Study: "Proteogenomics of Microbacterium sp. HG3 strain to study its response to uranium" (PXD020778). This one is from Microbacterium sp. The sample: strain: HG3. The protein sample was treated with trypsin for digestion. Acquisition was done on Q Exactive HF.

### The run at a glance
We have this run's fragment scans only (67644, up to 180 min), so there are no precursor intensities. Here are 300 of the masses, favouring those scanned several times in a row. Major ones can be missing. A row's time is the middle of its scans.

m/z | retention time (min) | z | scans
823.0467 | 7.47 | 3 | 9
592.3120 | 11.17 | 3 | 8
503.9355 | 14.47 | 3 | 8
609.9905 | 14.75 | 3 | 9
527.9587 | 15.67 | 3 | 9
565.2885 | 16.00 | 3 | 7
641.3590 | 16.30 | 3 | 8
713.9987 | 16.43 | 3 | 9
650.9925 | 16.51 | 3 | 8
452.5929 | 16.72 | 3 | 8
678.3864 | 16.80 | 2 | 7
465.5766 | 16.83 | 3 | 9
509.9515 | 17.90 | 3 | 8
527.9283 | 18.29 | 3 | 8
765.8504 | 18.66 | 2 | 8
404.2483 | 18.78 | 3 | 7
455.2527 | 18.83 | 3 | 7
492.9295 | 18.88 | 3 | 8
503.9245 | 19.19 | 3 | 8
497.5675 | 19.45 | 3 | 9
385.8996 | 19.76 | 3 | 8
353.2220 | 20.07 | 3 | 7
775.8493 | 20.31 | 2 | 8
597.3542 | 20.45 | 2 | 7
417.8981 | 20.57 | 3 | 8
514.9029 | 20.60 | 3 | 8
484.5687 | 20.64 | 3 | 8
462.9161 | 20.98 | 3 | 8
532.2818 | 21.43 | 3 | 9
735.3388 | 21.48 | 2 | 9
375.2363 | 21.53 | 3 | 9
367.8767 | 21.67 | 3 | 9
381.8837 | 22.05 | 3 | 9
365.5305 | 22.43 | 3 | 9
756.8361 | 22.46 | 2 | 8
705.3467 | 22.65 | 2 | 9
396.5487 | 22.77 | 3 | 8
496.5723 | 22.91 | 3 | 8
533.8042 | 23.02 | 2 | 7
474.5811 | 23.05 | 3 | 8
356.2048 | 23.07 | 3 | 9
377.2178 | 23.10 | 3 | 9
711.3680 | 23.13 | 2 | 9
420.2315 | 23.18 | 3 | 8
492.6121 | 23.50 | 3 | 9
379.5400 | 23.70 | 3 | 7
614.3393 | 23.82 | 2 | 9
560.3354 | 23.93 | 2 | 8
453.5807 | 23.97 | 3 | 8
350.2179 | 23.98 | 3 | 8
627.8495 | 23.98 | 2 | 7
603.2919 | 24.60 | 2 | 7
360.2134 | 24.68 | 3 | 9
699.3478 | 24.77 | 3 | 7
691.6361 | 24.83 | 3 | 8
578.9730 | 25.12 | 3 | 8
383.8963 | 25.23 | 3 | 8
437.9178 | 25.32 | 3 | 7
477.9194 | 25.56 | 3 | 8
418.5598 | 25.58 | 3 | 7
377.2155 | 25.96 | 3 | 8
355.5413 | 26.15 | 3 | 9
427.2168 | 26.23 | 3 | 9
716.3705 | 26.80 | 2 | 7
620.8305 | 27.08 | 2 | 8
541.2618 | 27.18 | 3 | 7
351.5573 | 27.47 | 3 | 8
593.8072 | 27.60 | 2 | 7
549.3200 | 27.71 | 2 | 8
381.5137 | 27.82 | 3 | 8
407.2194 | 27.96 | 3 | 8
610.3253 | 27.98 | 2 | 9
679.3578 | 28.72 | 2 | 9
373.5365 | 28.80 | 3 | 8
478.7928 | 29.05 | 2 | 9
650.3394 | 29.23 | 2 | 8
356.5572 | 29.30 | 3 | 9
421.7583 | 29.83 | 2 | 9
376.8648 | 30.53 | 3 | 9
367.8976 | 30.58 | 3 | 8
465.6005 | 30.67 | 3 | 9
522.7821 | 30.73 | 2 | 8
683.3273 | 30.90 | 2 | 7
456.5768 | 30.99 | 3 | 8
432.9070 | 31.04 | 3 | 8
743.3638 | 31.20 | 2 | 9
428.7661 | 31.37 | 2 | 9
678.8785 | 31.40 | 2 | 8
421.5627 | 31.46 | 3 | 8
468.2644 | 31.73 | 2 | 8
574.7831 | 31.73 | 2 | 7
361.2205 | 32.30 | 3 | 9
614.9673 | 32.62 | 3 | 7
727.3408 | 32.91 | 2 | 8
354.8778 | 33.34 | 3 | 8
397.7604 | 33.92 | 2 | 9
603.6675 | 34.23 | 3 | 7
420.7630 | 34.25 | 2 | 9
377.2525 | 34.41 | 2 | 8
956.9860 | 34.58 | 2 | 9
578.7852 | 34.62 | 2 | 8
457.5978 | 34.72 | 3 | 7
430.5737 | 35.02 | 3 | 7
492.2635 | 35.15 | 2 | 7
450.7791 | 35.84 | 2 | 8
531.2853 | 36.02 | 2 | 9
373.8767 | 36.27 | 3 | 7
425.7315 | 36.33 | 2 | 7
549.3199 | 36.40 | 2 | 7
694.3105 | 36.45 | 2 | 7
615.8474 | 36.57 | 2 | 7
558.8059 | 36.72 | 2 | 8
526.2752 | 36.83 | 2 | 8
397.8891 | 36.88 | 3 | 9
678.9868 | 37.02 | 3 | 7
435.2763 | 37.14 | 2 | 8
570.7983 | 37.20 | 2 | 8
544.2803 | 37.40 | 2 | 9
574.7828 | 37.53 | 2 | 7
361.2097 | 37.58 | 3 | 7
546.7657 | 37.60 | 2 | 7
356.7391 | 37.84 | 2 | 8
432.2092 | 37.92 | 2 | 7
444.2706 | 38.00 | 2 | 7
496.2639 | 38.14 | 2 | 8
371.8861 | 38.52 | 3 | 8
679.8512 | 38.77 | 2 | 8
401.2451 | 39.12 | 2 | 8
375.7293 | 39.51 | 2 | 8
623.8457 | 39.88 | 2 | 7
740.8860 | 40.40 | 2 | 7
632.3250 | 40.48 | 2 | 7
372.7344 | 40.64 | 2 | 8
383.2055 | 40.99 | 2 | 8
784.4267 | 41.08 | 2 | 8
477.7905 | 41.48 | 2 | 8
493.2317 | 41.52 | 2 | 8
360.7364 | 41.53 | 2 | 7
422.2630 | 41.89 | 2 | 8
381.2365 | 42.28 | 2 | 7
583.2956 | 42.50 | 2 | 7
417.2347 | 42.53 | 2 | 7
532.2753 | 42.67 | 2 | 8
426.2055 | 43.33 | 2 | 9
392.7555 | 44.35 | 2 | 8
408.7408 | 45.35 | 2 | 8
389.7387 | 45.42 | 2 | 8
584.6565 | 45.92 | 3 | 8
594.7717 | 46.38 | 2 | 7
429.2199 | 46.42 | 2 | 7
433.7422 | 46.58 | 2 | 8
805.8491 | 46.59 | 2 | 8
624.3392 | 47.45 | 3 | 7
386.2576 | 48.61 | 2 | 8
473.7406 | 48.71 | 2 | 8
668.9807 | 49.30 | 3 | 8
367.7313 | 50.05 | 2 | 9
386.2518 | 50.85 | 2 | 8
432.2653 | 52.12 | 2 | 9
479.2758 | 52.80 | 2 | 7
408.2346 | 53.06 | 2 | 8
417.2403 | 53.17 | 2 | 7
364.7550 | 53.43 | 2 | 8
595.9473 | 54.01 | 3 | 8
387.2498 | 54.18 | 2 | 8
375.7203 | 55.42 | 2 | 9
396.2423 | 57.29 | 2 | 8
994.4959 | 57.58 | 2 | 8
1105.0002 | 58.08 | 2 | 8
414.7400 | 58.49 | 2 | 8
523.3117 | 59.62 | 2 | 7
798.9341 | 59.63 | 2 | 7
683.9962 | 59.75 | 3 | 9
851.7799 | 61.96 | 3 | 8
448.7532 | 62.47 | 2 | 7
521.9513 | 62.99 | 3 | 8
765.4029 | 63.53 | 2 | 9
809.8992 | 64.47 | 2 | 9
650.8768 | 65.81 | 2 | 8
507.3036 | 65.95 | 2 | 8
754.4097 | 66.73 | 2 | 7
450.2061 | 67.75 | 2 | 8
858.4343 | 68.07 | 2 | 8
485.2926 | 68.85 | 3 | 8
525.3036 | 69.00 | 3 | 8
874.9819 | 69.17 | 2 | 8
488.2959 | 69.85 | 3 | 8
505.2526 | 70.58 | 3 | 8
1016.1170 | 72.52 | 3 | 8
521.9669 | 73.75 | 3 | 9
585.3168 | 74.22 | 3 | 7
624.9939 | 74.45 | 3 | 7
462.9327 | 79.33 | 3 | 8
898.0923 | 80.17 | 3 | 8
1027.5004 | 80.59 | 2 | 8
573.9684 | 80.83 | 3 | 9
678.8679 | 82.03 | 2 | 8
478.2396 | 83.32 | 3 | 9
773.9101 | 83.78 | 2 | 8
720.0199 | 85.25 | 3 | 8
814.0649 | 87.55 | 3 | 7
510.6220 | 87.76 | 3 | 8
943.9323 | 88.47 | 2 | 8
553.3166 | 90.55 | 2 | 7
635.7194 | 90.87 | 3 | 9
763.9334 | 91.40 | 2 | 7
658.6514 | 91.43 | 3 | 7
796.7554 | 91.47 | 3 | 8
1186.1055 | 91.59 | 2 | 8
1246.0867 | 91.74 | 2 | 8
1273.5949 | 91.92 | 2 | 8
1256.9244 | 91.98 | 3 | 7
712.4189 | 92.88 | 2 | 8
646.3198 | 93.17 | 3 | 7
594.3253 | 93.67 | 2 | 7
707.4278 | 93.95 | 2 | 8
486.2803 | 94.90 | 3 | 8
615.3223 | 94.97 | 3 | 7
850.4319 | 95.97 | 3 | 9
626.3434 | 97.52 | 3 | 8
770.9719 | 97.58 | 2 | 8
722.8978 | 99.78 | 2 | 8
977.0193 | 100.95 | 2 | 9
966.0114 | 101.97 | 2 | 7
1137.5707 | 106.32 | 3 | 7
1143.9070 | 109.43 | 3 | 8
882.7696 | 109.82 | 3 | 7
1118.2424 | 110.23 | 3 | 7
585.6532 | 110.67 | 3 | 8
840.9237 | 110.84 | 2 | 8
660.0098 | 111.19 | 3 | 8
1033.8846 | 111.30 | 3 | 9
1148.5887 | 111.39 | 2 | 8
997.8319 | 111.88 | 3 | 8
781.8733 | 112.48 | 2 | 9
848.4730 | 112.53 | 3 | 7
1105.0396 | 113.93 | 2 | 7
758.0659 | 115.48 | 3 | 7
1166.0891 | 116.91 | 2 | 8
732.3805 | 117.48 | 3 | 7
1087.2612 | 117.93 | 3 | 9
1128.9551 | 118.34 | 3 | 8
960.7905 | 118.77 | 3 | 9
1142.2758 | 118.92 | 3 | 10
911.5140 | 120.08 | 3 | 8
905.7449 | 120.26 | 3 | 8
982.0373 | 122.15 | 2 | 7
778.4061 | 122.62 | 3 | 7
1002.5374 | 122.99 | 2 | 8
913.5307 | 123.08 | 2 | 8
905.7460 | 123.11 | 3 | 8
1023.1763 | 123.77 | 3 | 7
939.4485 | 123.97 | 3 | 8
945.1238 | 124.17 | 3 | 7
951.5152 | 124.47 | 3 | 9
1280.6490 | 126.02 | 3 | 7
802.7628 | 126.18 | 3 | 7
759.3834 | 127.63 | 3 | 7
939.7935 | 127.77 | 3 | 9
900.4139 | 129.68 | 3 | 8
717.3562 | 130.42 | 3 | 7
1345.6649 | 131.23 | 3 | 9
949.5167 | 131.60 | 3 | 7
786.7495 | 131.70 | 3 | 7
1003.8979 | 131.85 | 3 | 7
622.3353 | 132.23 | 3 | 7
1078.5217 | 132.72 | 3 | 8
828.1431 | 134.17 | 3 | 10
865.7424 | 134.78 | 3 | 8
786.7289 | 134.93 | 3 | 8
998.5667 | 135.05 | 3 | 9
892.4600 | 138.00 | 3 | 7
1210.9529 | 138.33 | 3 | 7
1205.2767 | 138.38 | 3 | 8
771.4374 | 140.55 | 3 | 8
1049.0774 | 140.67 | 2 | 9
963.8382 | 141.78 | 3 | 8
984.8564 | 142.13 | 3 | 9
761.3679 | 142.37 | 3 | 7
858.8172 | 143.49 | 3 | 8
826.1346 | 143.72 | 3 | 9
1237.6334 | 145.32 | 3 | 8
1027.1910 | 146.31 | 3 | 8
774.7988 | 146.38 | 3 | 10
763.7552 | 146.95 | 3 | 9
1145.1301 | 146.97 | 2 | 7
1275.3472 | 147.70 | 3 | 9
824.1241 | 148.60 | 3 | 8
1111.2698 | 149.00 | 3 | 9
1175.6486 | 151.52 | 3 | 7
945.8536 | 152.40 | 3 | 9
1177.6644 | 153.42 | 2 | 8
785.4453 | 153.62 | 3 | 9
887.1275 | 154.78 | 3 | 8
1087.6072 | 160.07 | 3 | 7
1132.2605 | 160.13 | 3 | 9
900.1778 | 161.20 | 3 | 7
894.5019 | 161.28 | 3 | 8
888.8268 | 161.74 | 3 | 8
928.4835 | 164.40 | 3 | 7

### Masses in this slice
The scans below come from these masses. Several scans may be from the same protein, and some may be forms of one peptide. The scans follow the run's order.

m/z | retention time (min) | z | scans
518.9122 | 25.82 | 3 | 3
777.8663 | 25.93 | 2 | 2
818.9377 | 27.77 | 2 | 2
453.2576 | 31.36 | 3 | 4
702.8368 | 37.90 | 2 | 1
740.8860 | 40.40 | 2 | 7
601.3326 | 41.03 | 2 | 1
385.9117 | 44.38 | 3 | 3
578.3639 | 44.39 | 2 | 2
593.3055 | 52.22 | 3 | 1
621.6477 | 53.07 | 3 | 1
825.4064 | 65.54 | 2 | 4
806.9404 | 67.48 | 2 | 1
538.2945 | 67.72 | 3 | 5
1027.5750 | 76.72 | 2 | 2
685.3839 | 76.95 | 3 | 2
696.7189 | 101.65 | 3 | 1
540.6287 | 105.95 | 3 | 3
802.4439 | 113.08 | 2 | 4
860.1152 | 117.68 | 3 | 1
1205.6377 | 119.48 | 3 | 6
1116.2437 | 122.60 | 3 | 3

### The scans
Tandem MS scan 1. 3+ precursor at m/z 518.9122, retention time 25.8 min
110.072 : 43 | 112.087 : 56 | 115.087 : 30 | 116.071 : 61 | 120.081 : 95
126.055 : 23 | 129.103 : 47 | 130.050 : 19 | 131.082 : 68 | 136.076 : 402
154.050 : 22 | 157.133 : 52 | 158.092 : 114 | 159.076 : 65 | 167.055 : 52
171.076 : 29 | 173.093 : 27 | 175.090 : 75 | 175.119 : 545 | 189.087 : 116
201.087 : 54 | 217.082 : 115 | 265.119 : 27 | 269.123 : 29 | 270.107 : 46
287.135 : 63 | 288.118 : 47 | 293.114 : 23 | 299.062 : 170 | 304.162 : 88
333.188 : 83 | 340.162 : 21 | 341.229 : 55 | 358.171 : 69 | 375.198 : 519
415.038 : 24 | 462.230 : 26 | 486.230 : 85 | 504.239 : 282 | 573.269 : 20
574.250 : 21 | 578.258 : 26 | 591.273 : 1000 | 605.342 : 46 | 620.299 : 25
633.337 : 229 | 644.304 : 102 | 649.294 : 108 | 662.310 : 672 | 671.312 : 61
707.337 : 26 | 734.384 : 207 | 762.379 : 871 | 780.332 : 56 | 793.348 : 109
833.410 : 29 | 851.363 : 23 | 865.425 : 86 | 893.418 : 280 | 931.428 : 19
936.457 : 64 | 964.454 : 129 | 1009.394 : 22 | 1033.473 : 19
Fragment assignments: 591.27 = y5, 762.38 = b6, 662.31 = y6, 175.12 = y1, 375.20 = y3, 136.08 = Y immonium, 504.24 = y4, 893.42 = b7, 633.34 = b5, 734.38 = a6, 964.45 = b8, 189.09 = int. SE-CO, 217.08 = int. SE, 158.09 = y1-NH3, 793.35 = y7, 644.30 = y6-H2O, 304.16 = y2, 865.43 = a7, 486.23 = y4-H2O, 358.17 = y3-NH3, 131.08 = int. AS-CO, 159.08 = int. AS, 936.46 = a8, 287.14 = y2-NH3, 112.09 = R-NH3 immonium, 341.23 = b3, 201.09 = int. EA, 157.13 = a2, 288.12 = int. ASE, 605.34 = a5, 270.11 = int. ASE-H2O, 173.09 = int. EA-CO, 265.12 = int. YE-CO, 578.26 = int. RYEE, 293.11 = int. YE, 574.25 = y5-NH3, 1033.47 = b9-H2O
Assignment: LARYEEMASEAER, 0.99

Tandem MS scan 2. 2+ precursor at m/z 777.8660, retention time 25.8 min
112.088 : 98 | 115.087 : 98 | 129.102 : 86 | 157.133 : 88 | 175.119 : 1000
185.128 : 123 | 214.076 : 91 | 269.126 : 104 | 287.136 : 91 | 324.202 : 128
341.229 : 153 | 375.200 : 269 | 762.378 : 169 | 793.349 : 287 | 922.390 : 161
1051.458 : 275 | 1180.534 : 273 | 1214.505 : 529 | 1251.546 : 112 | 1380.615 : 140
Same neutral mass as scan 1, in a different charge state and at about the same time. Recurring here: that scan's b3, b6, y1, y3 and y7.
Fragment assignments: 175.12 = y1, 1214.51 = y10, 793.35 = y7, 1180.53 = b10, 375.20 = y3, 762.38 = b6, 922.39 = y8, 341.23 = b3, 1380.62 = b12, 324.20 = b3-NH3, 185.13 = b2, 1251.55 = b11, 112.09 = R-NH3 immonium, 287.14 = y2-NH3, 157.13 = a2
Assignment: LARYEEMASEAER, 0.95

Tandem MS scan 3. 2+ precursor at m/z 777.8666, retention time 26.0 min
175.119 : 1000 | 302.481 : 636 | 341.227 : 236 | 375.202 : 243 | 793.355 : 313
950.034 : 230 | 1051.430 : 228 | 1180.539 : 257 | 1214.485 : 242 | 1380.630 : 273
The same precursor as scan 2 and at about the same time. The peaks in common include scan 2's b3, b10, b12, y1, y3, y7 and y10.
Fragment assignments: 175.12 = y1, 793.36 = y7, 1380.63 = b12, 1180.54 = b10, 375.20 = y3, 1214.49 = y10, 341.23 = b3, 1051.43 = y9
Assignment: LARYEEMASEAER, 0.80; else LARYEEM[+15.9949]AAEAER, 0.05

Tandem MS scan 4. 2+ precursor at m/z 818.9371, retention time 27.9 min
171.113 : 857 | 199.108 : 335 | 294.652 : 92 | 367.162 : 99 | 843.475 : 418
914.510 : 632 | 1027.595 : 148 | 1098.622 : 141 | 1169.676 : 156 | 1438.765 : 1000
Fragment assignments: 1438.77 = y15, 171.11 = a2, 914.51 = y9, 843.48 = y8, 199.11 = b2, 1169.68 = y12, 1027.60 = y10, 1098.62 = y11, 367.16 = int. PPGD
Assignment: TPPGDAAIAPLSGGEKR, 0.90

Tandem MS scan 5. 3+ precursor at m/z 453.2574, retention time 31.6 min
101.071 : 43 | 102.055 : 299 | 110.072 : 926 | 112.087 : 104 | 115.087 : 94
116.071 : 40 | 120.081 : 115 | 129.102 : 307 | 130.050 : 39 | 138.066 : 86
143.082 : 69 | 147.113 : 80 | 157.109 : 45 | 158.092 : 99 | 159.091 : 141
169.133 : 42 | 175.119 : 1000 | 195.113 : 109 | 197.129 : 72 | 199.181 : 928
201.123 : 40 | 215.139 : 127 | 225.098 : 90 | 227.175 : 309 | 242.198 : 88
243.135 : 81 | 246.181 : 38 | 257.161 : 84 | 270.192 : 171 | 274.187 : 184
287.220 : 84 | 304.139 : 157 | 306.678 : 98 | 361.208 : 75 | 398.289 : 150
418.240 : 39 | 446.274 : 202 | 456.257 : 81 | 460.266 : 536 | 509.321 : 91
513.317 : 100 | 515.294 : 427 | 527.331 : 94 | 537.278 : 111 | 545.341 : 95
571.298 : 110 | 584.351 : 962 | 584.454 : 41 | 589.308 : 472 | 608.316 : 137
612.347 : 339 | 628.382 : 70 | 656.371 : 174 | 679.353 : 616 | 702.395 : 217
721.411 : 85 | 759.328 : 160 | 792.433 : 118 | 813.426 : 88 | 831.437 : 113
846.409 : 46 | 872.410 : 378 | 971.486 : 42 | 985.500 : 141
Fragment assignments: 175.12 = y1, 460.27 = y3, 589.31 = y4, 102.06 = E immonium, 702.40 = y5, 274.19 = y2, 656.37 = b5, 270.19 = b2, 398.29 = b3, 159.09 = W immonium, 831.44 = y6, 571.30 = y4-H2O, 112.09 = R-NH3 immonium, 158.09 = y1-NH3, 527.33 = b4, 509.32 = b4-H2O, 242.20 = a2, 813.43 = y6-H2O, 257.16 = y2-NH3, 628.38 = a5, 157.11 = y1-H2O
Assignment: RLKEELEWVR, 0.99

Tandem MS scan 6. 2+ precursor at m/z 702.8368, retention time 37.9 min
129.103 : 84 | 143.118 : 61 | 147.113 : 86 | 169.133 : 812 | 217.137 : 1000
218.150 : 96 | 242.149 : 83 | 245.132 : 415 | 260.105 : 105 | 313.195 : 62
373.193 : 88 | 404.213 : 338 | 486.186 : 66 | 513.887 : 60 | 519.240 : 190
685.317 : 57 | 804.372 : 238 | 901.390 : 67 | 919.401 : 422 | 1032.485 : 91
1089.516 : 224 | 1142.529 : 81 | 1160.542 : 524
Fragment assignments: 217.14 = a2, 1160.54 = y12, 919.40 = y9, 245.13 = b2, 404.21 = y4, 804.37 = y8, 1089.52 = y11, 519.24 = y5, 260.11 = int. MAG, 218.15 = y2, 1032.49 = y10, 373.19 = b4, 147.11 = y1, 129.10 = y1-H2O, 242.15 = int. AGL, 1142.53 = y12-H2O, 901.39 = y9-H2O, 486.19 = int. PSN[+0.9840]GE, 685.32 = y7-H2O
Assignment: IMAGLDTPSN[+0.9840]GEAK, 0.99

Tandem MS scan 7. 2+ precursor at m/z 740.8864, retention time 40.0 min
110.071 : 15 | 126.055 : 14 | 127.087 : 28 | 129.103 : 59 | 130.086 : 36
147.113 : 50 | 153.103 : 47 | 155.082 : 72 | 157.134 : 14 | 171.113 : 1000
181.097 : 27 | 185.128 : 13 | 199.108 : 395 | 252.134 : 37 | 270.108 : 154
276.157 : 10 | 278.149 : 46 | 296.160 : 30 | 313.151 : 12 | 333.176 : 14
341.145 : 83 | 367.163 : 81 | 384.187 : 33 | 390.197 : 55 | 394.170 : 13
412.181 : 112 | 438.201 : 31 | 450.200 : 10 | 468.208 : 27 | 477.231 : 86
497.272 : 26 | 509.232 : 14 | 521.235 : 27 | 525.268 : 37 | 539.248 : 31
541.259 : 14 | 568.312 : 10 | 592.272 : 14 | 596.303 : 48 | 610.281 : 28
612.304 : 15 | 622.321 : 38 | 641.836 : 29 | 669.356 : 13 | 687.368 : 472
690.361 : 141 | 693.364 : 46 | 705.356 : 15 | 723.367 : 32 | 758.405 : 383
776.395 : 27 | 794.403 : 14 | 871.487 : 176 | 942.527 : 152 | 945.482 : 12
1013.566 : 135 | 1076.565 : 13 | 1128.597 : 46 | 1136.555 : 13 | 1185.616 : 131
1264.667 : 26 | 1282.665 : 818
Against scan 4, the neutral mass is about 156.10 Da lighter. Shared peaks include scan 4's b2. Shifted by that mass: that scan's y8 to 687.37 (y7 here), y9 to 758.41 (y8 here), y10 to 871.49 (y9 here), y11 to 942.53 (y10 here), y12 to 1013.57 (y11 here).
Fragment assignments: 171.11 = a2, 1282.67 = y14, 687.37 = y7, 199.11 = b2, 758.41 = y8, 871.49 = y9, 270.11 = int. PGD, 942.53 = y10, 690.36 = y15++, 1013.57 = y11, 1185.62 = y13, 412.18 = int. PGDAA, 477.23 = y5, 341.15 = int. PGDA, 367.16 = int. PPGD, 155.08 = int. PG, 129.10 = y1-H2O, 390.20 = y4, 147.11 = y1, 278.15 = b3-H2O, 1128.60 = y12, 525.27 = int. PGDAAI, 252.13 = int. PPG, 130.09 = y1-NH3, 723.37 = b8, 438.20 = int. PPGDA, 539.25 = b6, 296.16 = b3, 641.84 = y14++, 610.28 = b7, 127.09 = int. PG-CO, 181.10 = b2-H2O, 468.21 = b5, 776.40 = b9-H2O, 521.24 = b6-H2O, 1264.67 = y14-H2O, 705.36 = b8-H2O, 794.40 = b9, 333.18 = y3, 509.23 = int. PPGDAA, 592.27 = b7-H2O, 157.13 = int. AI-CO, 541.26 = int. PLSGGE, 185.13 = int. AI, 669.36 = y7-H2O, 276.16 = y2, 450.20 = b5-H2O
Assignment: TPPGDAAIAPLSGGEK, 0.99

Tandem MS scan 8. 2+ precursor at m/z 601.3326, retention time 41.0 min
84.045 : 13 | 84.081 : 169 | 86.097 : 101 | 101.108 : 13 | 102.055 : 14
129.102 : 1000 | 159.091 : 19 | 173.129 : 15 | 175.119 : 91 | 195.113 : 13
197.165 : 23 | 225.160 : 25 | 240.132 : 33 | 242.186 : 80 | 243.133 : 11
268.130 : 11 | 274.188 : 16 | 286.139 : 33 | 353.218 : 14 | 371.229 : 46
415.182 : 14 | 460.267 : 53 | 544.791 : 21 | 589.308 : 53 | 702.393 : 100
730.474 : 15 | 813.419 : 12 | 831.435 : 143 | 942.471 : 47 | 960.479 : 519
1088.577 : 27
Compared with scan 5, the neutral mass is about 156.10 Da lighter. Shared peaks include that scan's y1, y2, y3, y4, y5 and y6. Moved by the same mass: scan 5's b3 to 242.19 (b2 here), b4 to 371.23 (b3 here).
Fragment assignments: 960.48 = y7, 84.08 = K-NH3 immonium, 831.44 = y6, 86.10 = L/I immonium, 702.39 = y5, 175.12 = y1, 242.19 = b2, 460.27 = y3, 589.31 = y4, 942.47 = y7-H2O, 371.23 = b3, 1088.58 = y8, 225.16 = b2-NH3, 544.79 = y8++, 159.09 = W immonium, 274.19 = y2, 353.22 = b3-H2O, 102.06 = E immonium, 84.05 = E-H2O immonium, 101.11 = K immonium, 813.42 = y6-H2O, 243.13 = int. EL
Assignment: LKEELEWVR, 0.99

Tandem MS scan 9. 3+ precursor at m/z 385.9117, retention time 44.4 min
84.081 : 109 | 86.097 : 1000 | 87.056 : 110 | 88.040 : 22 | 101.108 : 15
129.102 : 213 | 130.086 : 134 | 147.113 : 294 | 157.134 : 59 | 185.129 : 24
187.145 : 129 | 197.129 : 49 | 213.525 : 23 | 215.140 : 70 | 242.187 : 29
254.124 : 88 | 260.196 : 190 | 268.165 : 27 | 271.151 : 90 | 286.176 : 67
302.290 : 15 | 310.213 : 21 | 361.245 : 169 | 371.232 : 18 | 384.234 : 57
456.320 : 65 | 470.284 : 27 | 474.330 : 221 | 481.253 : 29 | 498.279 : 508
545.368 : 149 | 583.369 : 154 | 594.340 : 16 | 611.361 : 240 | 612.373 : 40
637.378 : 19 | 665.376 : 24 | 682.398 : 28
Fragment assignments: 86.10 = L/I immonium, 498.28 = b4, 147.11 = y1, 611.36 = b5, 474.33 = y4, 129.10 = y1-H2O, 260.20 = y2, 361.25 = y3, 583.37 = a5, 545.37 = y5, 130.09 = y1-NH3, 187.15 = int. LT-CO, 87.06 = a1, 84.08 = K-NH3 immonium, 271.15 = b2, 254.12 = b2-NH3, 215.14 = int. LT, 286.18 = int. ALT, 456.32 = y4-H2O, 157.13 = int. LA-CO, 384.23 = b3, 197.13 = int. LT-H2O, 481.25 = b4-NH3, 242.19 = y2-H2O, 682.40 = b6, 470.28 = a4, 268.17 = int. ALT-H2O, 185.13 = int. LA, 665.38 = b6-NH3, 594.34 = b5-NH3, 101.11 = K immonium
Assignment: NRLNLALTLK, 0.99

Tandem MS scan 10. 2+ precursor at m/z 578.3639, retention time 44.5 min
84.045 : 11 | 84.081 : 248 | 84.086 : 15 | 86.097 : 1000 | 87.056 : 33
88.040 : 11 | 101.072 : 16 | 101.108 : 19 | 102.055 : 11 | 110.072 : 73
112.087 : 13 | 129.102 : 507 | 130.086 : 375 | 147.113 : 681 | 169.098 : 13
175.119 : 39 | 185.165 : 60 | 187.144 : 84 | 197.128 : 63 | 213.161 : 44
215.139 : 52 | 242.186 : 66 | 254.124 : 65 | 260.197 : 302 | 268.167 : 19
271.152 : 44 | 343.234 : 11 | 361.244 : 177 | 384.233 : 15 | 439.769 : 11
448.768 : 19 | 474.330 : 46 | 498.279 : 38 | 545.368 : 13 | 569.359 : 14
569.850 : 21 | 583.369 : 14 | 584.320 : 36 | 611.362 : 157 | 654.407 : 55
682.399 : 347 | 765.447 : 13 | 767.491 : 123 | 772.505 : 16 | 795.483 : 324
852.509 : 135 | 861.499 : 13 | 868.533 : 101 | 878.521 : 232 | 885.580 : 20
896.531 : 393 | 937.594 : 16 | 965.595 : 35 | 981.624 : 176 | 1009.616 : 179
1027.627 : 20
The same neutral mass as scan 9, in a different charge state and at about the same time. Shared peaks include scan 9's b4, b5, b6, y1, y2, y3, y4 and y5.
Fragment assignments: 86.10 = L/I immonium, 147.11 = y1, 129.10 = y1-H2O, 896.53 = b8, 130.09 = y1-NH3, 682.40 = b6, 795.48 = b7, 260.20 = y2, 84.08 = K-NH3 immonium, 878.52 = b8-H2O, 1009.62 = b9, 361.24 = y3, 981.62 = a9, 611.36 = b5, 767.49 = a7, 868.53 = a8, 187.14 = int. LT-CO, 242.19 = y2-H2O, 254.12 = b2-NH3, 197.13 = int. LT-H2O, 654.41 = a6, 215.14 = int. LT, 474.33 = y4, 271.15 = b2, 498.28 = b4, 87.06 = a1, 569.85 = precursor-NH3++, 885.58 = y8, 101.11 = K immonium, 448.77 = b8++, 384.23 = b3, 569.36 = precursor-H2O++, 583.37 = a5, 112.09 = R-NH3 immonium, 545.37 = y5, 439.77 = b8-H2O++, 343.23 = y3-H2O
Assignment: NRLNLALTLK, 0.99

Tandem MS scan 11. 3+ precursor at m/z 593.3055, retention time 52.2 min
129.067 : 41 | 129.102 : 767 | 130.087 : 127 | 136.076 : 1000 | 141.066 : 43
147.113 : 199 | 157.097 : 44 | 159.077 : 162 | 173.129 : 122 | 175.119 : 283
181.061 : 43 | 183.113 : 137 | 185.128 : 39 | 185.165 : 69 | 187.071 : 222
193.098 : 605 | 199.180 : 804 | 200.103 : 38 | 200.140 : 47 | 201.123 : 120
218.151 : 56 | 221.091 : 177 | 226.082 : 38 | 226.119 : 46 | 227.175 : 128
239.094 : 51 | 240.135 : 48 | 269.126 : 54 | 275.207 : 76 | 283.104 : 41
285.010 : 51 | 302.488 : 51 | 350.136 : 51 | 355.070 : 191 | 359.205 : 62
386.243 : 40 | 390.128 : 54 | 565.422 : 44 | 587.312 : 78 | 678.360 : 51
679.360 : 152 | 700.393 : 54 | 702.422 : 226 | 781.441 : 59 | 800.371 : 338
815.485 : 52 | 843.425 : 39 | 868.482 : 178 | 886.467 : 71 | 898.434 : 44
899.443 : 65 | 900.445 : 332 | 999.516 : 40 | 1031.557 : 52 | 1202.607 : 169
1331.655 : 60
Fragment assignments: 136.08 = Y immonium, 199.18 = a2, 129.10 = y1-H2O, 147.11 = y1, 868.48 = y7, 1202.61 = y10, 227.18 = b2, 130.09 = y1-NH3, 587.31 = precursor-H2O+++, 275.21 = y2, 1331.66 = y11, 781.44 = y6, 1031.56 = y8, 350.14 = int. GYE, 386.24 = y3-H2O
Assignment: LIGYEGNYSTYLEKK, 0.99

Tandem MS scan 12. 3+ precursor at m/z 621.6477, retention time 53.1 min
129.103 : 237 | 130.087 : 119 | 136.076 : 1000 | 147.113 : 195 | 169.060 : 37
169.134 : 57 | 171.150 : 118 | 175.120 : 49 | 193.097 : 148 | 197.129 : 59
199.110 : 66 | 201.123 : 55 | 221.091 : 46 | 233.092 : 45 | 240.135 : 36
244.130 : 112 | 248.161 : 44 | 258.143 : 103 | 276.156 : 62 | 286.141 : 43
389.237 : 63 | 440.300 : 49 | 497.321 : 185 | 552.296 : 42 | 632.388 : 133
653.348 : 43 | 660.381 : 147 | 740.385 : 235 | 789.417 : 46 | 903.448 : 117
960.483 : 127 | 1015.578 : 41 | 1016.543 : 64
Fragment assignments: 136.08 = Y immonium, 129.10 = y1-H2O, 740.39 = y6, 147.11 = y1, 497.32 = b5, 193.10 = int. GY-CO, 660.38 = b6, 632.39 = a6, 960.48 = b9, 130.09 = y1-NH3, 903.45 = y7, 258.14 = y2-H2O, 389.24 = y3, 276.16 = y2, 440.30 = b4, 789.42 = b7, 221.09 = int. GY, 653.35 = y5, 552.30 = y4
Assignment: GRLIGYEGNYSTYLEK, 0.99

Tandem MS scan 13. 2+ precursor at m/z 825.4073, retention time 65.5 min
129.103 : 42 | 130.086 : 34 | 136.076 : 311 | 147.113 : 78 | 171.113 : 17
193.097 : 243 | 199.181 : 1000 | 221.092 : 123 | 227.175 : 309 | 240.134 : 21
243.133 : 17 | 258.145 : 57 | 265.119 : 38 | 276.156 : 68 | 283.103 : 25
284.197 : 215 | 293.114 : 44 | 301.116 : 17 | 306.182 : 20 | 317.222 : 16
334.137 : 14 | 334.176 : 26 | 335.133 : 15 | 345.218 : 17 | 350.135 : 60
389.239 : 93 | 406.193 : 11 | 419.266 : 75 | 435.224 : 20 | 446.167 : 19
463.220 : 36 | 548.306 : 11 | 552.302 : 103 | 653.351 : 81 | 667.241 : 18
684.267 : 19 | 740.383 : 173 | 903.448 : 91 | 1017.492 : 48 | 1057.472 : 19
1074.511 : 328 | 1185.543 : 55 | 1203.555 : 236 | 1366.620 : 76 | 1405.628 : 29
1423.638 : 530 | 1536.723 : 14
Relative to scan 11, the neutral mass is about 128.09 Da lighter. The peaks in common include scan 11's b2 and y1. Shifted by that mass: scan 11's y6 to 653.35 (y5 here), y7 to 740.38 (y6 here), y8 to 903.45 (y7 here), y10 to 1074.51 (y9 here), y11 to 1203.56 (y10 here).
Fragment assignments: 199.18 = a2, 1423.64 = y12, 1074.51 = y9, 136.08 = Y immonium, 227.18 = b2, 193.10 = int. GY-CO, 1203.56 = y10, 284.20 = b3, 740.38 = y6, 221.09 = int. GY, 552.30 = y4, 389.24 = y3, 903.45 = y7, 653.35 = y5, 147.11 = y1, 1366.62 = y11, 276.16 = y2, 350.14 = int. GYE, 258.15 = y2-H2O, 1185.54 = y10-H2O, 1017.49 = y8, 293.11 = int. YE, 129.10 = y1-H2O, 265.12 = int. TY, 463.22 = int. IGYE, 130.09 = y1-NH3, 1405.63 = y12-H2O, 334.18 = int. IGY, 283.10 = int. EGN-H2O, 301.12 = int. EGN, 243.13 = int. LE, 171.11 = int. IG, 335.13 = int. GNY, 1536.72 = y13
Assignment: LIGYEGNYSTYLEK, 0.99

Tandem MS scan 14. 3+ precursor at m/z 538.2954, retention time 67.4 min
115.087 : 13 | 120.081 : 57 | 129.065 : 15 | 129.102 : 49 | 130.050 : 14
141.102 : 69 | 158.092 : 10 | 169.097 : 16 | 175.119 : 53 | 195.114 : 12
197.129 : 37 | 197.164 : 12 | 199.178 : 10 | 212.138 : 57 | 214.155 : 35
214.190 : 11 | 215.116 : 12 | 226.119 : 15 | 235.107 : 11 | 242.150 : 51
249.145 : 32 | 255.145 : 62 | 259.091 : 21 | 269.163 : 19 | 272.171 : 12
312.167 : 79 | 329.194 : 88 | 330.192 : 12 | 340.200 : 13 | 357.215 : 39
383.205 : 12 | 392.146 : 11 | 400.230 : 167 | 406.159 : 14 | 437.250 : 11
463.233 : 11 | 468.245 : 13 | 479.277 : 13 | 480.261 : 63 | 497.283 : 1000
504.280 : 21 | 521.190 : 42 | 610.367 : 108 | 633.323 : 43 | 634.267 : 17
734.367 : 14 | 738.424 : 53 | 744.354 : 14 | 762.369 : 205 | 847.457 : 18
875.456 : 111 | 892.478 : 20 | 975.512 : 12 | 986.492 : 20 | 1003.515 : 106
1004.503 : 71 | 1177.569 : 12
Fragment assignments: 497.28 = y5, 762.37 = b6, 400.23 = y4, 875.46 = b7, 610.37 = y6, 1003.52 = b8, 329.19 = y3, 312.17 = y3-NH3, 141.10 = int. PA-CO, 480.26 = y5-NH3, 255.15 = y2-NH3, 120.08 = F immonium, 738.42 = y7, 175.12 = y1, 242.15 = int. IQ, 633.32 = b5, 521.19 = int. DFEE, 357.22 = b3, 214.16 = int. IQ-CO, 249.15 = y5++, 504.28 = b4, 259.09 = int. EE, 986.49 = b8-NH3, 847.46 = a7, 169.10 = int. PA, 226.12 = int. PAG, 129.07 = int. AG, 406.16 = int. FEE, 734.37 = a6, 744.35 = b6-H2O, 383.21 = y4-NH3, 975.51 = a8, 272.17 = y2, 214.19 = a2, 392.15 = int. DFE, 158.09 = y1-NH3
Assignment: KLDFEEIQIPAGPR, 0.99

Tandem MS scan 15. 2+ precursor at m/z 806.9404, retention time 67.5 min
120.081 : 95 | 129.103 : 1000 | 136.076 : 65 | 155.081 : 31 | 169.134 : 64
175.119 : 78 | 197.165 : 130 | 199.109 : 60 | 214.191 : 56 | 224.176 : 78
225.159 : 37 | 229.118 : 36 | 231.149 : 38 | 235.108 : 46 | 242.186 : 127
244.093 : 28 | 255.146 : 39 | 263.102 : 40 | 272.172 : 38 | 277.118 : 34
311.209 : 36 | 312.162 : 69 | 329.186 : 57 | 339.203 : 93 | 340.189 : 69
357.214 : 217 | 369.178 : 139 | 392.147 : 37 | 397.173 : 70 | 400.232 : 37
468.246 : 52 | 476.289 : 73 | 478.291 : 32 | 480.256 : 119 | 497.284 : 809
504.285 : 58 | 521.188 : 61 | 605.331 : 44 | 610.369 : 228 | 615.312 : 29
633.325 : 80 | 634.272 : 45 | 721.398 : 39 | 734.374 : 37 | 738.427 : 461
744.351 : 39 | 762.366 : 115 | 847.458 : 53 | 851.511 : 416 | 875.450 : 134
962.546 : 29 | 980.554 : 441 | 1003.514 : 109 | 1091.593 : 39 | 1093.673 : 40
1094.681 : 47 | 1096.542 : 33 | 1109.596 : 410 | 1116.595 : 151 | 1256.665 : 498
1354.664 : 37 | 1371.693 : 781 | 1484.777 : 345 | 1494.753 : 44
Same neutral mass as scan 14, in a different charge state and at about the same time. Recurring here: scan 14's b7, b8, y1, y2, y4, y5, y6 and y7.
Fragment assignments: 497.28 = y5, 1371.69 = y12, 1256.67 = y11, 738.43 = y7, 980.55 = y9, 851.51 = y8, 1109.60 = y10, 1484.78 = y13, 610.37 = y6, 357.21 = b3, 1116.60 = b9, 875.45 = b7, 242.19 = b2, 480.26 = y5-NH3, 762.37 = b6, 1003.51 = b8, 120.08 = F immonium, 339.20 = b3-H2O, 633.33 = b5, 224.18 = b2-H2O, 175.12 = y1, 476.29 = a4, 340.19 = b3-NH3, 521.19 = int. DFEE, 504.29 = b4, 214.19 = a2, 847.46 = a7, 235.11 = int. DF-CO, 605.33 = a5, 263.10 = int. DF, 721.40 = y7-NH3, 744.35 = b6-H2O, 1091.59 = y10-H2O, 255.15 = y2-NH3, 272.17 = y2, 392.15 = int. DFE, 400.23 = y4, 734.37 = y13-NH3++, 1354.66 = y12-NH3, 225.16 = b2-NH3, 229.12 = int. LD, 277.12 = int. FE, 155.08 = int. GP, 615.31 = b5-H2O, 962.55 = y9-H2O
Assignment: KLDFEEIQIPAGPR, 0.99

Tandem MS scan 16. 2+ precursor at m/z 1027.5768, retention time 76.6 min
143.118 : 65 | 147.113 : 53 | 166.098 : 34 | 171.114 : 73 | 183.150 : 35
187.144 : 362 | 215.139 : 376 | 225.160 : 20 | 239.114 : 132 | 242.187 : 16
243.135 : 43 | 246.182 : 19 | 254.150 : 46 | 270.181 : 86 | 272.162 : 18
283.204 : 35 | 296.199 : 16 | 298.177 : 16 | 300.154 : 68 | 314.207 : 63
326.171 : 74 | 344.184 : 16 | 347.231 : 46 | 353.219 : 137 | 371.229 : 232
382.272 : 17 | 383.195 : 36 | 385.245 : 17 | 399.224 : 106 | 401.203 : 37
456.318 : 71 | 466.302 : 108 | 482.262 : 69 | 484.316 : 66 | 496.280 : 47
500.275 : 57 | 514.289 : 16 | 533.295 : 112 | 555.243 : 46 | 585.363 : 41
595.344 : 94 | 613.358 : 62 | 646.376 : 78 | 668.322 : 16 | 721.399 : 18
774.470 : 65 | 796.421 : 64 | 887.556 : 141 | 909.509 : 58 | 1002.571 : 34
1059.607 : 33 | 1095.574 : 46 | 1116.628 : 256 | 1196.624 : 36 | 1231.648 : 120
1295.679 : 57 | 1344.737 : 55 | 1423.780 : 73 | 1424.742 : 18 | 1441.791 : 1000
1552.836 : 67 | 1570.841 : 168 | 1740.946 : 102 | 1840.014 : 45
Fragment assignments: 1441.79 = y14, 215.14 = b2, 187.14 = a2, 1116.63 = y11, 371.23 = b4, 1570.84 = y15, 887.56 = y8, 353.22 = b4-H2O, 1231.65 = y12, 533.30 = y5, 466.30 = b5-H2O, 399.22 = int. VGLE, 1740.95 = y17, 595.34 = b6-H2O, 270.18 = int. IVG, 646.38 = y6, 326.17 = int. PLD, 1423.78 = y14-H2O, 171.11 = int. GL, 456.32 = a5, 300.15 = int. GLE, 1552.84 = y15-H2O, 484.32 = b5, 774.47 = y7, 143.12 = int. GL-CO, 314.21 = b3, 613.36 = b6, 1344.74 = y13, 147.11 = y1, 347.23 = y3, 555.24 = int. PLDGGD, 1840.01 = y18, 243.14 = int. LE, 585.36 = a6, 401.20 = int. IGET, 383.20 = int. PLDG, 1002.57 = y9, 1059.61 = y10, 246.18 = y2, 721.40 = y14++, 242.19 = int. LK, 296.20 = b3-H2O
Assignment: TIVGLEPLDGGDLKIGETVK, 0.99

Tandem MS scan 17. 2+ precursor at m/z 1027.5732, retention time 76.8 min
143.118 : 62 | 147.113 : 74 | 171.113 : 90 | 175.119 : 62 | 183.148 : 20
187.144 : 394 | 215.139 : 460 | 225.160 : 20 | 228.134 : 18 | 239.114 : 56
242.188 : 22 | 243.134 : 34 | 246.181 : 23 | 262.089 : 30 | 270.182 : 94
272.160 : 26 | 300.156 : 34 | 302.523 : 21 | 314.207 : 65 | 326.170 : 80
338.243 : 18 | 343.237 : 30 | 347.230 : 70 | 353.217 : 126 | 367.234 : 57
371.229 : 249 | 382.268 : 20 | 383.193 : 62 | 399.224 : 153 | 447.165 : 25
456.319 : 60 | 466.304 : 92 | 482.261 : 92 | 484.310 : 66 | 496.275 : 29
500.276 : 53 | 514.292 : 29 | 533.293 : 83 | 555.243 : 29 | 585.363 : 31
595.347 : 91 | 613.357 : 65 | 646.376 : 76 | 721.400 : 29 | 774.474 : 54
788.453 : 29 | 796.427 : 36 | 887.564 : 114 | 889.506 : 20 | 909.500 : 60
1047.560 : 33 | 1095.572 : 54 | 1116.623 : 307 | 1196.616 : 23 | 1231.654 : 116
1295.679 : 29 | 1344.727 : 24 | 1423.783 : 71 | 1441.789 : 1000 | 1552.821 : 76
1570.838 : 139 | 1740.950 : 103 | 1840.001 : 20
Same precursor as scan 16 and at about the same time. The peaks in common include that scan's y11, y12, y13, y14, y14++, y15, y17 and y18.
Fragment assignments: 1441.79 = y14, 215.14 = b2, 187.14 = a2, 1116.62 = y11, 371.23 = b4, 399.22 = int. VGLE, 1570.84 = y15, 353.22 = b4-H2O, 1231.65 = y12, 887.56 = y8, 1740.95 = y17, 270.18 = int. IVG, 466.30 = b5-H2O, 595.35 = b6-H2O, 171.11 = int. GL, 533.29 = y5, 326.17 = int. PLD, 646.38 = y6, 1552.82 = y15-H2O, 147.11 = y1, 1423.78 = y14-H2O, 347.23 = y3, 484.31 = b5, 314.21 = b3, 613.36 = b6, 143.12 = int. GL-CO, 383.19 = int. PLDG, 456.32 = a5, 774.47 = y7, 300.16 = int. GLE, 243.13 = int. LE, 585.36 = a6, 343.24 = a4, 555.24 = int. PLDGGD, 721.40 = y14++, 1344.73 = y13, 246.18 = y2, 242.19 = int. LK, 1840.00 = y18
Assignment: TIVGLEPLDGGDLKIGETVK, 0.99

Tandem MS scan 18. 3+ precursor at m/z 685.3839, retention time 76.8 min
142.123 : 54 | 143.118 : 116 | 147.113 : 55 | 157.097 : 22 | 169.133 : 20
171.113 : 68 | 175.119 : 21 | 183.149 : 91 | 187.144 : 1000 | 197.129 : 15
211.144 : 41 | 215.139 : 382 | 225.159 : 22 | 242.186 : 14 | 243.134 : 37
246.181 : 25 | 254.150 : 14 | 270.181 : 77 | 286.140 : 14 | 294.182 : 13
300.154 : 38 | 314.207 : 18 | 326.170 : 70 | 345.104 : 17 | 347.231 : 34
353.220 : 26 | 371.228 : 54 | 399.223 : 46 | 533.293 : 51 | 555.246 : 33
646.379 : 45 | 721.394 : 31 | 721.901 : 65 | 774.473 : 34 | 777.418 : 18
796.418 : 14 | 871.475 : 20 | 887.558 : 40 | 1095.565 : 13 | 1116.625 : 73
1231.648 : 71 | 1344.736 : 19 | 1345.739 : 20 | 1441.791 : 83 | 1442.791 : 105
The same neutral mass as scan 17, at another charge and at about the same time. Shared peaks include scan 17's y6, y7, y8, y11, y12, y13, y14 and y14++.
Fragment assignments: 187.14 = a2, 215.14 = b2, 143.12 = int. GL-CO, 1442.79 = y14 isotope, 183.15 = int. PL-CO, 1441.79 = y14, 270.18 = int. IVG, 1116.63 = y11, 1231.65 = y12, 326.17 = int. PLD, 171.11 = int. GL, 147.11 = y1, 371.23 = b4, 533.29 = y5, 399.22 = int. VGLE, 646.38 = y6, 211.14 = int. PL, 887.56 = y8, 300.15 = int. GLE, 243.13 = int. LE, 774.47 = y7, 347.23 = y3, 721.39 = y14++, 353.22 = b4-H2O, 246.18 = y2, 157.10 = int. VG, 1345.74 = y13 isotope, 1344.74 = y13, 314.21 = b3, 345.10 = int. DGGD, 197.13 = b2-H2O, 242.19 = int. LK, 286.14 = int. LDG
Assignment: TIVGLEPLDGGDLKIGETVK, 0.99

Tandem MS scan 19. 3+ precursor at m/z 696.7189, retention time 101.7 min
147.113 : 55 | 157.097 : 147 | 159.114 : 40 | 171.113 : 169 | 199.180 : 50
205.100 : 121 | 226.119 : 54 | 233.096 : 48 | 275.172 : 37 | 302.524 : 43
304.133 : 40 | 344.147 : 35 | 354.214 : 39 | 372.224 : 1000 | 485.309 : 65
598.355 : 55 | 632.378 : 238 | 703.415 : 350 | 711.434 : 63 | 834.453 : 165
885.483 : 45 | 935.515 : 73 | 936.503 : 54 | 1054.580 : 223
Fragment assignments: 372.22 = y4, 703.42 = y7, 632.38 = y6, 1054.58 = b10, 171.11 = b2, 834.45 = y8, 157.10 = int. VG, 205.10 = int. TM-CO, 485.31 = y5, 711.43 = b7, 598.36 = b6, 147.11 = y1, 226.12 = int. PGA, 233.10 = int. TM, 304.13 = int. TMA, 354.21 = y4-H2O, 275.17 = y3, 344.15 = int. LDD
Assignment: AVGEKLILDDVTMAFLPGAK, 0.99

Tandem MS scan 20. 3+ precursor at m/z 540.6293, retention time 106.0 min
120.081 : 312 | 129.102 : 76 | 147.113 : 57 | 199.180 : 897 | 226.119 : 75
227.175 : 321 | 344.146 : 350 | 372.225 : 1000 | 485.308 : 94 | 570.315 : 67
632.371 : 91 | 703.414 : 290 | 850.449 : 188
Compared with scan 19, this peptide measures about 468.27 Da lighter. Shared peaks include scan 19's y1, y4, y5, y6 and y7.
Fragment assignments: 372.23 = y4, 199.18 = a2, 344.15 = int. LDD, 227.18 = b2, 120.08 = F immonium, 703.41 = y7, 850.45 = y8, 485.31 = y5, 632.37 = y6, 129.10 = y1-H2O, 226.12 = int. PGA, 570.32 = b5, 147.11 = y1
Assignment: LILDDVTM[+15.9949]AFLPGAK, 0.95

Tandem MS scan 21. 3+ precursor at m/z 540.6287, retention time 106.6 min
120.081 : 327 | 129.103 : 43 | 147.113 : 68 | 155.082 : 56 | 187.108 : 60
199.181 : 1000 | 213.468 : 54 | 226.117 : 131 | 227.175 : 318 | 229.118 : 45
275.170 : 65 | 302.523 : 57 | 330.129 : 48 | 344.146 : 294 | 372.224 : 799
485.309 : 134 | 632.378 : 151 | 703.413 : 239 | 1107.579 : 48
The same precursor as scan 20. Recurring here: that scan's b2, y1, y4, y5, y6 and y7.
Fragment assignments: 199.18 = a2, 372.22 = y4, 120.08 = F immonium, 227.18 = b2, 344.15 = int. LDD, 703.41 = y7, 632.38 = y6, 485.31 = y5, 226.12 = int. PGA, 147.11 = y1, 275.17 = y3, 155.08 = int. PG, 330.13 = int. DDV, 229.12 = int. LD, 129.10 = y1-H2O
Assignment: LILDDVTM[+15.9949]AFLPGAK, 0.98

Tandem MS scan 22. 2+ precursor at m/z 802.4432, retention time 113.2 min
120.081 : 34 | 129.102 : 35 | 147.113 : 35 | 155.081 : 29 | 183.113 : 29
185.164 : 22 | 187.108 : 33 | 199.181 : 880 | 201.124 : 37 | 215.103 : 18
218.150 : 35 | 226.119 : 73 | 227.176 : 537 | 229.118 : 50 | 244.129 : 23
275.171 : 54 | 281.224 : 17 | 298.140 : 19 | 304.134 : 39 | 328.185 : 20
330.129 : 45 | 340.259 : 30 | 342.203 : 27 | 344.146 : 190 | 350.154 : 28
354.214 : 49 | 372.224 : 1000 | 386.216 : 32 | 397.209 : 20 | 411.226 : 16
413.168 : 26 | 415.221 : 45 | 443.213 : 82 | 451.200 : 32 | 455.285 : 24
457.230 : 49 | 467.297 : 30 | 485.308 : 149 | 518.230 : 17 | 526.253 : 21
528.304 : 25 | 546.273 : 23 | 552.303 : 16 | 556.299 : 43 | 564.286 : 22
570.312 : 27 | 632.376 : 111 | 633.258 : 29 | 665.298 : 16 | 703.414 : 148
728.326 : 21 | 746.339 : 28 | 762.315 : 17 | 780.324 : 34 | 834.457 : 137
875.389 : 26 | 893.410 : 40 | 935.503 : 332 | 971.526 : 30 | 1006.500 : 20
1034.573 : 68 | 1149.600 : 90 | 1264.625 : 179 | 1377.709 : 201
Relative to scan 21, the neutral mass is about 15.99 Da lighter. Recurring here: scan 21's b2, y1, y3, y4, y5, y6 and y7.
Fragment assignments: 372.22 = y4, 199.18 = a2, 227.18 = b2, 935.50 = y9, 1377.71 = y13, 344.15 = int. LDD, 1264.63 = y12, 485.31 = y5, 703.41 = y7, 834.46 = y8, 632.38 = y6, 1149.60 = y11, 443.21 = int. LDDV, 226.12 = int. PGA, 1034.57 = y10, 275.17 = y3, 229.12 = int. LD, 457.23 = int. ILDD, 354.21 = y4-H2O, 330.13 = int. DDV, 304.13 = int. TMA, 201.12 = y2-NH3, 147.11 = y1, 218.15 = y2, 129.10 = y1-H2O, 120.08 = F immonium, 187.11 = int. DV-CO, 451.20 = int. TMAF, 340.26 = b3, 155.08 = int. PG, 350.15 = int. MAF, 570.31 = b5, 342.20 = int. ILD, 455.29 = b4, 215.10 = int. DV, 552.30 = b5-H2O
Assignment: LILDDVTMAFLPGAK, 0.99

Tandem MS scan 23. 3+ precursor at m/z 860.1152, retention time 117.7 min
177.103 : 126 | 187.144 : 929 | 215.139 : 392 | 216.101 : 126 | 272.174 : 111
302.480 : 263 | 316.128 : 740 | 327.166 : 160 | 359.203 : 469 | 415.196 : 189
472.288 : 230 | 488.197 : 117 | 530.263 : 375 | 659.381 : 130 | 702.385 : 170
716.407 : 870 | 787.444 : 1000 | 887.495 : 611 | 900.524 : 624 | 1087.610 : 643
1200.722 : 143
Fragment assignments: 187.14 = a2, 316.13 = int. WE, 1087.61 = y10, 887.50 = y8, 359.20 = y3, 215.14 = b2, 530.26 = b4, 472.29 = y4, 415.20 = int. WEV, 702.39 = y6
Assignment: TLWEVVSDGLDYITVGKTEIPSR, 0.90

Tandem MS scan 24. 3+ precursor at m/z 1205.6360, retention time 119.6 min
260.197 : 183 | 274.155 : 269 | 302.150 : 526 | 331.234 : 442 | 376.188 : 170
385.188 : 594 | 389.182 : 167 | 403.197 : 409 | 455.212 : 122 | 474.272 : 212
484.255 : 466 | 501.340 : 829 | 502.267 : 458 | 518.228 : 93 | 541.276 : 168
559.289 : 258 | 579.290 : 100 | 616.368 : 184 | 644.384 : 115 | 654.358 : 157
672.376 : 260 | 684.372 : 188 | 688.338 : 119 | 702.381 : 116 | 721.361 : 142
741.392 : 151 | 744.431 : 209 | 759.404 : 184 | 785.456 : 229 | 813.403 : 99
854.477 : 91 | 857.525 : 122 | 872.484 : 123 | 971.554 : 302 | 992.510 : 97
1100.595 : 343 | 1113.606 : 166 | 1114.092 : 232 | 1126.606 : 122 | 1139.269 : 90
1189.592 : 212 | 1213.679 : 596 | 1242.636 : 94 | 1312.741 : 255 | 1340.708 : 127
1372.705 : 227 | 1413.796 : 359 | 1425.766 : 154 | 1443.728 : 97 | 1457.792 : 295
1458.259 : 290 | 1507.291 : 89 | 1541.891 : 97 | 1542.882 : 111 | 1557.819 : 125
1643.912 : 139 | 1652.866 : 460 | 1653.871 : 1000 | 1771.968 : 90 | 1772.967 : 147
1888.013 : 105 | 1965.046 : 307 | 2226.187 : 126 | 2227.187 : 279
Fragment assignments: 501.34 = y5, 1213.68 = y11, 302.15 = int. PGF, 484.26 = b5-H2O, 502.27 = b5, 331.23 = y3, 403.20 = int. PGFT, 1413.80 = y13, 1100.60 = y10, 971.55 = y9, 2227.19 = y20 isotope, 559.29 = int. PGFTVG, 1312.74 = y12, 474.27 = a5, 744.43 = y7, 684.37 = b7-H2O, 616.37 = y6, 759.40 = b8, 260.20 = y2, 389.18 = int. SPGF, 1113.61 = y20++, 741.39 = b8-H2O, 1772.97 = y16 isotope, 2226.19 = y20, 872.48 = b9, 455.21 = int. PELD, 702.38 = b7, 1542.88 = y14 isotope, 1541.89 = y14, 518.23 = int. LM[+15.9949]QE, 854.48 = b9-H2O, 1771.97 = y16
Assignment: LSPGFTVGILM[+15.9949]QEPELDETKTVLENIQDGIAIK, 0.99

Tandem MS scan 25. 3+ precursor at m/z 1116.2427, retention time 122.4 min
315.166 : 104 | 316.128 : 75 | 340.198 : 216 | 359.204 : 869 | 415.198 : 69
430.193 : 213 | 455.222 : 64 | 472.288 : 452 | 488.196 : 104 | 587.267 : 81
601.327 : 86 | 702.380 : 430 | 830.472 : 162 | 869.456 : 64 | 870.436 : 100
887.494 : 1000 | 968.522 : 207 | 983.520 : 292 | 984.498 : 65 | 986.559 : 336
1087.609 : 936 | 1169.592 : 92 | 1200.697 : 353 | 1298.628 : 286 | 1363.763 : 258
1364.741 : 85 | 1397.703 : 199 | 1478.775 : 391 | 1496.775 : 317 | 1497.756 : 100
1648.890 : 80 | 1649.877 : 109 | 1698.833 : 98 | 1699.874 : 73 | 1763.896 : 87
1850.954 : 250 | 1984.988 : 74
Relative to scan 23, this peptide measures about 768.38 Da heavier. The peaks in common include that scan's y3, y4, y6, y8 and y10. Moved by the same mass: scan 23's b2 to 983.52 (b9 here), b4 to 1298.63 (b11 here).
Fragment assignments: 887.49 = y8, 1087.61 = y10, 359.20 = y3, 472.29 = y4, 702.38 = y6, 1478.78 = y13, 1200.70 = y11, 986.56 = y9, 1496.78 = b13, 983.52 = b9, 1298.63 = b11, 1363.76 = y12, 1850.95 = y17, 340.20 = int. PNK, 430.19 = b4, 1397.70 = b12, 830.47 = y7, 315.17 = b3, 870.44 = b8, 1698.83 = b15, 1169.59 = b10, 1763.90 = y16, 601.33 = y5, 1648.89 = y15, 316.13 = int. WE, 415.20 = int. WEV, 455.22 = int. DPNK
Assignment: SNIDPNKTLWEVVSDGLDYITVGKTEIPSR, 0.99

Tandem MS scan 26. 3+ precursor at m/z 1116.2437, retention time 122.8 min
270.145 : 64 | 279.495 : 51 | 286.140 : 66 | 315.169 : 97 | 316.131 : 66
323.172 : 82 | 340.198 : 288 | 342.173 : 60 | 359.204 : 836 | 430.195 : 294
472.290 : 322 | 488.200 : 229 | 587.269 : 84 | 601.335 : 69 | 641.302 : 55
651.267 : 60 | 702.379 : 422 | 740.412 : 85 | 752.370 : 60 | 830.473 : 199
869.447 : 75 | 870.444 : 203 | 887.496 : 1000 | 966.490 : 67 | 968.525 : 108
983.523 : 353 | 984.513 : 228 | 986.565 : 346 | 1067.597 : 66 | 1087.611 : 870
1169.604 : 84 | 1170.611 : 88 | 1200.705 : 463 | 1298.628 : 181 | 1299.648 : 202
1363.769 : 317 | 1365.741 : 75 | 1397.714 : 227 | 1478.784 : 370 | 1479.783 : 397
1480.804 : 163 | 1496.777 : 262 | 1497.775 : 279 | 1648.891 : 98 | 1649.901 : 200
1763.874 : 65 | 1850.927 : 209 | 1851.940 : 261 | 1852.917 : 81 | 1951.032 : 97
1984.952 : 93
The same precursor as scan 25 and at about the same time. Recurring here: that scan's y8, y9, y10, y11, y12, y13, y15 and y17.
Fragment assignments: 887.50 = y8, 1087.61 = y10, 359.20 = y3, 1200.71 = y11, 702.38 = y6, 1479.78 = y13 isotope, 1478.78 = y13, 983.52 = b9, 986.57 = y9, 472.29 = y4, 1363.77 = y12, 430.20 = b4, 340.20 = int. PNK, 1497.78 = b13 isotope, 1496.78 = b13, 1851.94 = b17-NH3, 1397.71 = b12, 1850.93 = y17, 870.44 = b8, 830.47 = y7, 1298.63 = b11, 1648.89 = y15, 315.17 = b3, 1170.61 = b10 isotope, 740.41 = int. PNKTLW, 1169.60 = b10, 601.34 = y5, 966.49 = b9-NH3, 286.14 = int. DGL, 316.13 = int. WE, 752.37 = b7-NH3, 342.17 = y3-NH3, 641.30 = b11-NH3++
Assignment: SNIDPNKTLWEVVSDGLDYITVGKTEIPSR, 0.99

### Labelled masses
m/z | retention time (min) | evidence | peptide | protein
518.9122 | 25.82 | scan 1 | LARYEEMASEAER | ettA
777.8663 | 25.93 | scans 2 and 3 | LARYEEMASEAER | ettA
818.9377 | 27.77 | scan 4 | TPPGDAAIAPLSGGEKR | ettA
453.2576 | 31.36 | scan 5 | RLKEELEWVR | ettA
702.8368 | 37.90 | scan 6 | IMAGLDTPSN[+0.9840]GEAK | ettA
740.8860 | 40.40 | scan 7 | TPPGDAAIAPLSGGEK | ettA
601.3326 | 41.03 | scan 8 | LKEELEWVR | ettA
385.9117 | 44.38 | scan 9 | NRLNLALTLK | ettA
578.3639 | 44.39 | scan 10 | NRLNLALTLK | ettA
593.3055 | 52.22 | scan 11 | LIGYEGNYSTYLEKK | ettA
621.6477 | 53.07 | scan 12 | GRLIGYEGNYSTYLEK | ettA
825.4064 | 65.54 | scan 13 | LIGYEGNYSTYLEK | ettA
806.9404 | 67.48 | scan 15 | KLDFEEIQIPAGPR | ettA
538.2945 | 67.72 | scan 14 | KLDFEEIQIPAGPR | ettA
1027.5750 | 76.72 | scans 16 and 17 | TIVGLEPLDGGDLKIGETVK | ettA
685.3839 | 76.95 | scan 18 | TIVGLEPLDGGDLKIGETVK | ettA
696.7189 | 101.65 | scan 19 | AVGEKLILDDVTMAFLPGAK | ettA
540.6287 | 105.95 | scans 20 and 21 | LILDDVTM[+15.9949]AFLPGAK | ettA
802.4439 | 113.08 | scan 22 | LILDDVTMAFLPGAK | ettA
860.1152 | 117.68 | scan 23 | TLWEVVSDGLDYITVGKTEIPSR | ettA
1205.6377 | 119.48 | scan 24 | LSPGFTVGILM[+15.9949]QEPELDETKTVLENIQDGIAIK | ettA
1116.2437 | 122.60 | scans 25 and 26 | SNIDPNKTLWEVVSDGLDYITVGKTEIPSR | ettA

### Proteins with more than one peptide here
- Scans 1, 2, 4, 5, 6, 7, 8, 9, 10, 11, 12, 13, 14, 15, 16, 17, 18, 19, 20, 21, 22, 23, 24, 25 and 26: 17 peptides of Energy-dependent translational throttle protein EttA (ettA, A0ACD4B1E5, Microbacterium maritypicum). These scans cover residues 14-33, 50-96, 151-167, 233-249, 266-275, 289-301, 304-317, 367-386, 395-424 and 450-459 of its 559 residues. Scan 3 may belong here too.